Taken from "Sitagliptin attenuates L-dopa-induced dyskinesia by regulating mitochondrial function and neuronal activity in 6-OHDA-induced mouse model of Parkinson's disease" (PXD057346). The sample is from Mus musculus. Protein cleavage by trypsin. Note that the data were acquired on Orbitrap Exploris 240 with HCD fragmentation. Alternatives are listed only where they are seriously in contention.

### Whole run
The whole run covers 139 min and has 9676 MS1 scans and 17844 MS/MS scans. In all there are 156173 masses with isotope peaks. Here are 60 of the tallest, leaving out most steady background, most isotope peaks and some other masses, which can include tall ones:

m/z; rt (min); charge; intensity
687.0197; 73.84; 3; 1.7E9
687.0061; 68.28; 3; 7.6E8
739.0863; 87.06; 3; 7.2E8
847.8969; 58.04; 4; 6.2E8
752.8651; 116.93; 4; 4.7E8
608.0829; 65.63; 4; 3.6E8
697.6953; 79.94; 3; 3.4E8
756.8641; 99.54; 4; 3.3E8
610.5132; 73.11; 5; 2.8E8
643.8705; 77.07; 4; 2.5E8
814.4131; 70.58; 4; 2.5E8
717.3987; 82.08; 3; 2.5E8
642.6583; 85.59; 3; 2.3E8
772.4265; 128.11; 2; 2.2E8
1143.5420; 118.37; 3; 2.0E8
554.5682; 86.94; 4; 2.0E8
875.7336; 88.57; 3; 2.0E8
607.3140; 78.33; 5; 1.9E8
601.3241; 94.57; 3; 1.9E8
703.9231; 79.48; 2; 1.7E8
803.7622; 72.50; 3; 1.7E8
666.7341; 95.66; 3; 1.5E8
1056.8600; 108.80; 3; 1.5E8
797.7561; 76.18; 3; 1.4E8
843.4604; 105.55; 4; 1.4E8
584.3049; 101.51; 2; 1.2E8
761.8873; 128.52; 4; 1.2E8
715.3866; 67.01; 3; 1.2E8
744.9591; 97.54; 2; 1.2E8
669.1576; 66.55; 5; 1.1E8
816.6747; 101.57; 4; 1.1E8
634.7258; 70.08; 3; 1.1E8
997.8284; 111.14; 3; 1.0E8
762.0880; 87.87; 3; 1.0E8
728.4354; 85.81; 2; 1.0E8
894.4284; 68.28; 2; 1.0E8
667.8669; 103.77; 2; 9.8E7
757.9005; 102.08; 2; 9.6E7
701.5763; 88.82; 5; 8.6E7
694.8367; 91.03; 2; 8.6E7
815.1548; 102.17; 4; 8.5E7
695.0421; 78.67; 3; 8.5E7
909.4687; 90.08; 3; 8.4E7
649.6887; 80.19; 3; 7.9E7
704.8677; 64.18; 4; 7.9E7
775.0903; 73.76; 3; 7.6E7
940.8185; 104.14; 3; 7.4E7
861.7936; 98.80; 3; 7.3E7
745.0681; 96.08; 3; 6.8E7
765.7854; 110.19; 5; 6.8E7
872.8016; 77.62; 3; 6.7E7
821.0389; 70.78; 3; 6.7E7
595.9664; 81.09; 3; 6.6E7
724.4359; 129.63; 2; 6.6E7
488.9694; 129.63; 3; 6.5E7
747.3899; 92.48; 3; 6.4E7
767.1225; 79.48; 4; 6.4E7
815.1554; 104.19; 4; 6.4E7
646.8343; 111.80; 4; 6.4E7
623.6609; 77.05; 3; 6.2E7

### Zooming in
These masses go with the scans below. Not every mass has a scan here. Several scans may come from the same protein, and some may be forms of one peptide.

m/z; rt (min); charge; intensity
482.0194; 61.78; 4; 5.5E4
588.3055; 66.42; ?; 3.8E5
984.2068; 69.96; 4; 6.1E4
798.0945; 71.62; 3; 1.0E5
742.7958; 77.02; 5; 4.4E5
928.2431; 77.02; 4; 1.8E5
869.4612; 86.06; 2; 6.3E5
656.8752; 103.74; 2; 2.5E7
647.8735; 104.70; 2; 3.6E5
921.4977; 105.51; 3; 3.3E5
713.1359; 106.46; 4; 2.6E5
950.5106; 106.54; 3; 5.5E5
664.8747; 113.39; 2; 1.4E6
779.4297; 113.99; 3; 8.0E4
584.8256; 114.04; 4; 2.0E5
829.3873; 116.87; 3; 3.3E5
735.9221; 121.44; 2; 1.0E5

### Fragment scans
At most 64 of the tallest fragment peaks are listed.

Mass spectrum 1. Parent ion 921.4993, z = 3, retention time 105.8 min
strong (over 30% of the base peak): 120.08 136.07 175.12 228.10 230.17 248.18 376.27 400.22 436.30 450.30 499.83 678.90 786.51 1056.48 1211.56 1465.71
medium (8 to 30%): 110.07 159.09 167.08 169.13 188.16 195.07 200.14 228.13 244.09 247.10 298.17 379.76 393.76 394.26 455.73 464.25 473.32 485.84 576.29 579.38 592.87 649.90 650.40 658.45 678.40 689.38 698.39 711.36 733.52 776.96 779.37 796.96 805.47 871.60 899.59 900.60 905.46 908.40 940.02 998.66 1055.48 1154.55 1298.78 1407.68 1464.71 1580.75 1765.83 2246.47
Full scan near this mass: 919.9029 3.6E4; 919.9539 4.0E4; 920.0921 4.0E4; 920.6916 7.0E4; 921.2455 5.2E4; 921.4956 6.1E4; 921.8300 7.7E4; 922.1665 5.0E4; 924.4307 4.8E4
Peak identities: 120.08: immonium F, 159.09: immonium W, 175.12: y1, 230.17: intact tag, 393.76: b3^2, 450.30: b4^2, 464.25: y4, 499.83: b5^2, 592.87: b6^2, 649.90: b7^2, 658.45: b2, 678.40: b8^2, 678.90: b8^2 isotope, 779.37: y6, 786.51: b3, 871.60: a4, 899.59: b4, 900.60: b4 isotope, 908.40: y7, 998.66: b5, 1055.48: y8, 1056.48: y8 isotope, 1154.55: y9, 1211.56: y10, 1298.78: b7, 1407.68: y12, 1464.71: y13
Best hit: (tmt)-AK(tmt)QIVWNGPVGVFEWEAFAR
Match confidence: 0.99
Also possible: -
Protein: Phosphoglycerate kinase 1 (Pgk1, P09411)

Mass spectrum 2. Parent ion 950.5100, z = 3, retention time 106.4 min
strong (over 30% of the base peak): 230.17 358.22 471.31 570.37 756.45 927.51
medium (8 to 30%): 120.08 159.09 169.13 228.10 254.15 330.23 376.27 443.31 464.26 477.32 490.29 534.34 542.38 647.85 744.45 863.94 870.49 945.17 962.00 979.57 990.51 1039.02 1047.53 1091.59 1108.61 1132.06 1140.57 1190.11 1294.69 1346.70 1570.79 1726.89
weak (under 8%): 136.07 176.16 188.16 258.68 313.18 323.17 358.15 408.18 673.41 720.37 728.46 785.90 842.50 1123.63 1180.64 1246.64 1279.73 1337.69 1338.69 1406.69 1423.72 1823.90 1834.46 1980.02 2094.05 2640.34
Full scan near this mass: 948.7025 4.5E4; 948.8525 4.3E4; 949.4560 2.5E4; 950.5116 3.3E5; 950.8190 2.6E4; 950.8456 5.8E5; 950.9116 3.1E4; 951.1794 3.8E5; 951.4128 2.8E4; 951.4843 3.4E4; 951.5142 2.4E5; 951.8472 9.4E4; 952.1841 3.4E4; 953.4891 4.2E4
Peak identities: 120.08: immonium F, 159.09: immonium W, 230.17: intact tag, 254.15: GPV internal, 330.23: a1, 358.15: WNG internal, 358.22: b1, 376.27: y1, 443.31: a2, 471.31: b2, 477.32: y2, 490.29: y7^2, 534.34: y3, 542.38: a3, 570.37: b3, 647.85: y9^2, 673.41: y4-17, 728.46: a4, 744.45: y5-17, 756.45: b4, 785.90: y11^2, 842.50: a5, 863.94: y13^2, 870.49: b5, 927.51: b6, 962.00: y15^2, 979.57: y7, 990.51: y16^2, 1039.02: y17-17^2, 1047.53: y17^2, 1091.59: y8-17, 1108.61: y8, 1123.63: b8, 1132.06: y18-17^2, 1140.57: y18^2, 1180.64: b9, 1190.11: y19^2, 1246.64: y20^2, 1294.69: y9, 1423.72: y10, 1570.79: y11, 1726.89: y13, 1980.02: y16, 2094.05: y17
Best hit: (tmt)-QIVWNGPVGVFEWEAFARGTK(tmt)
Match confidence: 0.99
Also possible: -
Protein: Phosphoglycerate kinase 1 (Pgk1, P09411)

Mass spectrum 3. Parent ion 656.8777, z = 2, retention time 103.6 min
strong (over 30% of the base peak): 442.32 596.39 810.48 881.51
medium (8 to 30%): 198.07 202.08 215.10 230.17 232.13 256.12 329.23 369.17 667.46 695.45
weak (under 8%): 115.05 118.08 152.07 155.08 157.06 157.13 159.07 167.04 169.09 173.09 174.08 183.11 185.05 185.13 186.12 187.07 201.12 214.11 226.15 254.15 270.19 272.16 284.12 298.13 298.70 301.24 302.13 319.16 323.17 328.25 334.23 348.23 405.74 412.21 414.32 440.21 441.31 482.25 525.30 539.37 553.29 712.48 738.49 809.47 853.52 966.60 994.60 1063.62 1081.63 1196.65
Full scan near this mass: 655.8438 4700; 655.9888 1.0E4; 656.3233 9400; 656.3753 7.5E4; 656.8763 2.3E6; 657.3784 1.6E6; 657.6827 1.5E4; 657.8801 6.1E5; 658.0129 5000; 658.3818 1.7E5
Peak identities: 118.08: y1, 155.08: PG internal, 157.13: AL-28 internal, 159.07: DA-28 internal, 174.08: SN-28 internal, 183.11: LS-18 internal, 185.13: AL internal, 187.07: DA internal, 201.12: LS internal, 202.08: SN internal, 214.11: y2-18, 215.10: y2-17, 230.17: intact tag, 232.13: y2, 254.15: PGV internal, 272.16: ALS internal, 301.24: a1, 302.13: y3-17, 319.16: y3, 329.23: b1, 369.17: PGVD internal, 414.32: a2, 440.21: PGVDA internal, 442.32: b2, 539.37: b3, 553.29: PGVDAL internal, 596.39: b4, 667.46: a5, 695.45: b5, 810.48: b6, 853.52: a7, 881.51: b7, 966.60: a8, 994.60: b8, 1063.62: b9-18, 1081.63: b9
Best hit: (tmt)-VLPGVDALSNV
Match confidence: 0.99
Also possible: -
Protein: Phosphoglycerate kinase 1 (Pgk1, P09411)

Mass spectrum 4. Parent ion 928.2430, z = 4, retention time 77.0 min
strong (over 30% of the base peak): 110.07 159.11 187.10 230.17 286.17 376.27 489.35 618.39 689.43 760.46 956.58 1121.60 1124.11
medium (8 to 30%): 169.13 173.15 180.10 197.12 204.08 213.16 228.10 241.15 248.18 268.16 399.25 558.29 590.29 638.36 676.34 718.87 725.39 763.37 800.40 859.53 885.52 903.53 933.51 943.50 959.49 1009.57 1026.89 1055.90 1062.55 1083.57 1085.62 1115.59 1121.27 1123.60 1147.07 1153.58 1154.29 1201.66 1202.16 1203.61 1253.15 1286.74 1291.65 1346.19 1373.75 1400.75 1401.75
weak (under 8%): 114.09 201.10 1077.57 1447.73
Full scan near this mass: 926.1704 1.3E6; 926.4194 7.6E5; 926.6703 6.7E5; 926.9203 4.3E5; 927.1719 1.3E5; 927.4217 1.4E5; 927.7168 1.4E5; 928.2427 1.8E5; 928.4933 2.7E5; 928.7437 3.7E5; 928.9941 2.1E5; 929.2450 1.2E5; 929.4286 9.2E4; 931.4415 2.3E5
Peak identities: 110.07: immonium H, 159.11: a2, 169.13: VP-28 internal, 187.10: b2, 197.12: VP internal, 213.16: VL internal, 230.17: intact tag, 268.16: b3-18, 286.17: b3, 376.27: y1, 399.25: b4, 489.35: y2, 618.39: y3, 689.43: y4, 760.46: y5, 859.53: y6, 903.53: y12^2, 933.51: PDK(tmt)YSL internal, 956.58: y7, 1009.57: y14^2, 1085.62: y8, 1123.60: y16^2, 1124.11: y16^2 isotope, 1201.66: y18^2, 1202.16: y18^2 isotope, 1400.75: b14-64, 1401.75: b14-64 isotope
Best hit: SVVLM(ox)SHLGRPDGVPMPDK(tmt)YSLEPVAAELK(tmt)
Match confidence: 0.85
Also possible: -
Protein: Phosphoglycerate kinase 1 (Pgk1, P09411)

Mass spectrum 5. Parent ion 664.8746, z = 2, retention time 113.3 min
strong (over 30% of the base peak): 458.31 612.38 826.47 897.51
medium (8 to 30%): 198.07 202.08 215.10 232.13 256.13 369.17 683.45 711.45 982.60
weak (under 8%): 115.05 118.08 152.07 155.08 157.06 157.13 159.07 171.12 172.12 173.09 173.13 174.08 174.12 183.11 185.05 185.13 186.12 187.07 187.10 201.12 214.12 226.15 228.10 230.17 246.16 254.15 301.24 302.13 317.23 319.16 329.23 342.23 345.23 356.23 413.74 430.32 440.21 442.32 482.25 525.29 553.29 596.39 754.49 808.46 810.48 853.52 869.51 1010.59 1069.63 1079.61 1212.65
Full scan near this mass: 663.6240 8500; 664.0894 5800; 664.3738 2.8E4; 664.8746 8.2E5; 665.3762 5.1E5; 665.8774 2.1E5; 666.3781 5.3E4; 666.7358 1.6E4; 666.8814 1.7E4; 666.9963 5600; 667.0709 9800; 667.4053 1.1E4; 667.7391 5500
Against scan 3, this peptide measures about 15.99 Da heavier. The peaks in common include scan 3's b1, b2, y1, y2 and y3. Shifted by that mass: scan 3's b4 to 612.38, b5 to 711.45, b6 to 826.47, b7 to 897.51, b8 to 1010.59.
Peak identities: 118.08: y1, 157.13: AL-28 internal, 159.07: DA-28 internal, 173.13: LS-28 internal, 174.08: SN-28 internal, 183.11: LS-18 internal, 185.13: AL internal, 187.07: DA internal, 201.12: LS internal, 202.08: SN internal, 214.12: y2-18, 215.10: y2-17, 230.17: intact tag, 232.13: y2, 301.24: a1, 302.13: y3-17, 319.16: y3, 329.23: b1, 442.32: b2, 612.38: b4, 683.45: a5, 711.45: b5, 808.46: b6-18, 826.47: b6, 869.51: a7, 897.51: b7, 982.60: a8, 1010.59: b8, 1079.61: b9-18
Best hit: (tmt)-VLP(ox)GVDALSNV
Match confidence: 0.65
Also possible: -
Protein: Phosphoglycerate kinase 1 (Pgk1, P09411), if the peptide is right

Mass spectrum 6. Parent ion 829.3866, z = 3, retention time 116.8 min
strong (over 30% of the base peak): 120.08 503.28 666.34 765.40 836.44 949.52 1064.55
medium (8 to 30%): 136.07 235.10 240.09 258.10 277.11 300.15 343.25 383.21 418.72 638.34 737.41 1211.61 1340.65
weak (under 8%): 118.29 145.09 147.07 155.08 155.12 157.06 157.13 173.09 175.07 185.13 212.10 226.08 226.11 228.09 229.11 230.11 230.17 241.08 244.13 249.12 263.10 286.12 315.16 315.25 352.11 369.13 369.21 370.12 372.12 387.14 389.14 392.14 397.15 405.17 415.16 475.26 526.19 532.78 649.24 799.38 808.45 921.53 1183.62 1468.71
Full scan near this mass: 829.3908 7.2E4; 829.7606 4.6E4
Peak identities: nothing assigned
Best hit: unassigned

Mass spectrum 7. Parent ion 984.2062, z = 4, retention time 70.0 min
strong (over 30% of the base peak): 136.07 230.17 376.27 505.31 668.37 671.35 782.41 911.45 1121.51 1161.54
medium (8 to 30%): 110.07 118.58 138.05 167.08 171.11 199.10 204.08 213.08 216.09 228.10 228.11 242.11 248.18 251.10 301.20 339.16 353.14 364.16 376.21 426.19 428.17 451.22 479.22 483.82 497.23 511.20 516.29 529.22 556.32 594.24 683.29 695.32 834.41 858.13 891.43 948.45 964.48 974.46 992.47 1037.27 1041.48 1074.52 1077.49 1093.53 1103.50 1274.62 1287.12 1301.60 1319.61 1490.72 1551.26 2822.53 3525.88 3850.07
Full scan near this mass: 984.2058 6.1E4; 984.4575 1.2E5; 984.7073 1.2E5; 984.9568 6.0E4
Peak identities: 136.07: immonium Y, 171.11: PT-28 internal, 199.10: PT internal, 216.09: SQ internal, 230.17: intact tag, 242.11: PSG internal, 251.10: SY internal, 301.20: b1, 339.16: PSGP internal, 376.27: y1, 426.19: PSGPS internal, 428.17: PGGTD internal, 497.23: PSGPSA internal, 505.31: y2, 529.22: PGGTDT internal, 556.32: b4, 668.37: y3, 671.35: b5, 782.41: y4, 834.41: b6, 891.43: b7, 911.45: y5, 964.48: a8, 974.46: b8-18, 992.47: b8, 1074.52: y6, 1093.53: a9, 1103.50: b9-18, 1121.51: b9, 1161.54: y7, 1274.62: y8, 1301.60: b11-18, 1319.61: b11
Best hit: (tmt)-APASDYGTEPTPSGPSAPGGTDTTSQLSYENYEK(tmt)
Match confidence: 0.90
Also possible: -
Protein: Kin of IRRE-like protein 1 (Kirrel1, Q80W68)

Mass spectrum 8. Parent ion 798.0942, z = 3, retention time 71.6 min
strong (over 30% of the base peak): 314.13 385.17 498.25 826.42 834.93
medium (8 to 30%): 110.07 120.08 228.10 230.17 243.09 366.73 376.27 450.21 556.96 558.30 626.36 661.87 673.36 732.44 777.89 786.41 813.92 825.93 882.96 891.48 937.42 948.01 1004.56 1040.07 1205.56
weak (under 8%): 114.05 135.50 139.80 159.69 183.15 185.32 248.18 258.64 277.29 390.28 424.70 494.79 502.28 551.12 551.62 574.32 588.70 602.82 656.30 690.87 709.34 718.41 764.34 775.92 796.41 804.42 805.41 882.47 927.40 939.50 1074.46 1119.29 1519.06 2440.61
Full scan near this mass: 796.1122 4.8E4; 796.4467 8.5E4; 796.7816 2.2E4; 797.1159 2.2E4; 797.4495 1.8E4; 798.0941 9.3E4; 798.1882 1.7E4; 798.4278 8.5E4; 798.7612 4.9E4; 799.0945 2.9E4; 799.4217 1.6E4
Peak identities: 114.05: b1, 230.17: intact tag, 243.09: b2, 314.13: b3, 366.73: y4^2, 376.27: y1, 385.17: b4, 498.25: b5, 502.28: y6^2, 673.36: y10^2, 732.44: y4, 777.89: y12-17^2, 786.41: y12^2, 825.93: y13-18^2, 826.42: y13-17^2, 834.93: y13^2, 882.47: y14-18^2, 882.96: y14-17^2, 891.48: y14^2, 939.50: y15-17^2, 948.01: y15^2, 1004.56: y16^2, 1040.07: y17^2
Best hit: (ac)-AEAALLLPPEAAAERDAREK(tmt)
Match confidence: 0.99
Also possible: -
Protein: Conserved oligomeric Golgi complex subunit 3 (Cog3, E9QL65)

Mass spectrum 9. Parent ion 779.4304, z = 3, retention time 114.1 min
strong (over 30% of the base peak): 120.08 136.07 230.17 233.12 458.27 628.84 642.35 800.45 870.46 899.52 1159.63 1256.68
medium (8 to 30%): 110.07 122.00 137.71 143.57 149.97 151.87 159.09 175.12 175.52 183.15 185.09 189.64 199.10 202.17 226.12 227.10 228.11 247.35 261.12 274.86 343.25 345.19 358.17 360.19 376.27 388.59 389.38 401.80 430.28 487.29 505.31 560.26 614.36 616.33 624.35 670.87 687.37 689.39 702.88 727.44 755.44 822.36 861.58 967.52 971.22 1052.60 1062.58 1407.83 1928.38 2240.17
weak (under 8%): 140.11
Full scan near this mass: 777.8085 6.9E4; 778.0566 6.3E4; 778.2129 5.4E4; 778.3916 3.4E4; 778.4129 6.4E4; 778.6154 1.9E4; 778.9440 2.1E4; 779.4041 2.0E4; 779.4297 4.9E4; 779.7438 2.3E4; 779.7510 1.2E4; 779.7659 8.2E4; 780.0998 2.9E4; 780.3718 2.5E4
Peak identities: 136.07: immonium Y, 175.12: y1, 185.09: PS internal, 230.17: intact tag, 233.12: PY-28 internal, 261.12: PY internal, 345.19: b1, 358.17: PPY internal, 360.19: PYV internal, 430.28: a2, 458.27: b2, 487.29: y4, 614.36: a4, 616.33: y5, 624.35: b4-18, 628.84: y11^2, 642.35: b4, 687.37: y6, 727.44: a5, 755.44: b5, 800.45: y7, 870.46: b6, 899.52: y8, 967.52: b7, 1062.58: y9, 1159.63: y10, 1256.68: y11
Best hit: (tmt)-DLPSLDPLPPYVLAEAQLR
Match confidence: 0.99
Also possible: -
Protein: Cytoplasmic tRNA 2-thiolation protein 2 (Ctu2, Q3U308)

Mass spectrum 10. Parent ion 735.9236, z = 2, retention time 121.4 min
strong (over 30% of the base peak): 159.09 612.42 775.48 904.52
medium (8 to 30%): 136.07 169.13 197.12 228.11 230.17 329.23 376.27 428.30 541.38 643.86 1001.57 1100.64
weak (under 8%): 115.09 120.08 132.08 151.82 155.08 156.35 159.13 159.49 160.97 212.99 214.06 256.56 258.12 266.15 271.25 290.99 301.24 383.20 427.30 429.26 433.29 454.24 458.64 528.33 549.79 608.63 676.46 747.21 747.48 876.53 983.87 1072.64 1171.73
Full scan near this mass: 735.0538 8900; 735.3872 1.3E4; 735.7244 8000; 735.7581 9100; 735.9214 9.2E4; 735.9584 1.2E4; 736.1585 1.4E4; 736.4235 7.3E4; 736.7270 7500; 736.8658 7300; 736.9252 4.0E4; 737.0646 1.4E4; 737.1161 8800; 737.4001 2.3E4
Peak identities: nothing assigned
Best hit: not identified

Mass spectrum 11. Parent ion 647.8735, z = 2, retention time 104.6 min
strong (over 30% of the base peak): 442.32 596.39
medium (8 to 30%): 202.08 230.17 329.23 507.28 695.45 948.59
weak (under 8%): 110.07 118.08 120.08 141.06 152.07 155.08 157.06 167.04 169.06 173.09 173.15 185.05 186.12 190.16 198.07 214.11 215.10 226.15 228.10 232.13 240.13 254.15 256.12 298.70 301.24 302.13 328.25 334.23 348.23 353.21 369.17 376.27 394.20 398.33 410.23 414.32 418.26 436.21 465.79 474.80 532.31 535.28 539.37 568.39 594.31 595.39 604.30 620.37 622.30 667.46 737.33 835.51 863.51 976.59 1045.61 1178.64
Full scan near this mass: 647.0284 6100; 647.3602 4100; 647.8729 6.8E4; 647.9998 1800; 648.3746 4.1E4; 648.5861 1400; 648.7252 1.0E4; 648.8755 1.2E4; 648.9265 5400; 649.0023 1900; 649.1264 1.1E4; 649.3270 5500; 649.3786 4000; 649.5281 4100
Against scan 3, the neutral mass is about 18.01 Da lighter. Recurring here: scan 3's b1, b2, b3, b4, b5, y1 and y2. Moved by the same mass: scan 3's b7 to 863.51, b8 to 976.59.
Peak identities: 118.08: y1, 141.06: D(-h2o)A-28 internal, 155.08: PG internal, 169.06: D(-h2o)A internal, 202.08: SN internal, 214.11: y2-18, 215.10: y2-17, 230.17: intact tag, 232.13: y2, 254.15: PGV internal, 301.24: a1, 302.13: y3-17, 329.23: b1, 369.17: D(-h2o)ALS internal, 414.32: a2, 442.32: b2, 535.28: PGVD(-h2o)AL internal, 539.37: b3, 568.39: a4, 596.39: b4, 667.46: a5, 695.45: b5, 835.51: a7, 863.51: b7, 948.59: a8, 976.59: b8, 1045.61: b9-18
Best hit: (tmt)-VLPGVD(-h2o)ALSNV
Match confidence: 0.90
Also possible: -
Protein: Phosphoglycerate kinase 1 (Pgk1, P09411)

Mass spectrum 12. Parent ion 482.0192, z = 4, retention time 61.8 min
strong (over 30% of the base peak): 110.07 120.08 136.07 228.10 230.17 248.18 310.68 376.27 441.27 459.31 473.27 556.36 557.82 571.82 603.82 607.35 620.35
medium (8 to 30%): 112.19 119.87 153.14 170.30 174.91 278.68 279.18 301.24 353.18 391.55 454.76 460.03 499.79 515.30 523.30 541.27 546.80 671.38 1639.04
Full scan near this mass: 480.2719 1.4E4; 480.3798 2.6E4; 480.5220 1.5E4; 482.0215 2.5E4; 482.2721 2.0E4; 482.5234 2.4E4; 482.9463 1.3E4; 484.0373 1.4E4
Peak identities: 120.08: immonium F, 230.17: intact tag, 278.68: y3-64^2, 301.24: a1, 310.68: y3^2, 376.27: y1, 459.31: y2-64, 473.27: b6^2, 523.30: y2, 546.80: b7^2, 556.36: y3-64, 603.82: b8^2, 620.35: y3
Best hit: (tmt)-VVM(ox)RVDFNVPM(ox)K(tmt)
Match confidence: 0.99
Also possible: -
Protein: Phosphoglycerate kinase 1 (Pgk1, P09411)

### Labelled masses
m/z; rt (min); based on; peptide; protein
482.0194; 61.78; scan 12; (tmt)-VVM(ox)RVDFNVPM(ox)K(tmt); Pgk1
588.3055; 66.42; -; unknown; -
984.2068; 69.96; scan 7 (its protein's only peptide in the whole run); (tmt)-APASDYGTEPTPSGPSAPGGTDTTSQLSYENYEK(tmt); Kirrel1 (rests on one peptide)
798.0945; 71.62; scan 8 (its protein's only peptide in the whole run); (ac)-AEAALLLPPEAAAERDAREK(tmt); Cog3 (rests on one peptide)
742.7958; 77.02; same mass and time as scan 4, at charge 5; SVVLM(ox)SHLGRPDGVPMPDK(tmt)YSLEPVAAELK(tmt); Pgk1
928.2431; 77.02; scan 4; SVVLM(ox)SHLGRPDGVPMPDK(tmt)YSLEPVAAELK(tmt); Pgk1
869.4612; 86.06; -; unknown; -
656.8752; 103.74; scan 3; (tmt)-VLPGVDALSNV; Pgk1
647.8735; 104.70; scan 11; (tmt)-VLPGVD(-h2o)ALSNV; Pgk1
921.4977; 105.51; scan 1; (tmt)-AK(tmt)QIVWNGPVGVFEWEAFAR; Pgk1
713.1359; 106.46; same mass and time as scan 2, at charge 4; (tmt)-QIVWNGPVGVFEWEAFARGTK(tmt); Pgk1
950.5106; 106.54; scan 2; (tmt)-QIVWNGPVGVFEWEAFARGTK(tmt); Pgk1
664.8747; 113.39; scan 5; (tmt)-VLP(ox)GVDALSNV (uncertain); Pgk1, if the peptide is right
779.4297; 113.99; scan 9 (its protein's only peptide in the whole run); (tmt)-DLPSLDPLPPYVLAEAQLR; Ctu2 (rests on one peptide)
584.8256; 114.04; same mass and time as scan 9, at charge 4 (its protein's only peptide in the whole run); (tmt)-DLPSLDPLPPYVLAEAQLR; Ctu2 (rests on one peptide)
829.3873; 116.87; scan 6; unknown; -
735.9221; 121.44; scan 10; unknown; -

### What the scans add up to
- Scans 1, 2, 3, 4, 11 and 12: 5 peptides of Phosphoglycerate kinase 1 (Pgk1, P09411). These scans cover residues 19-30, 57-86, 331-353 and 407-417 of its 417 residues. Scan 5 may belong here too.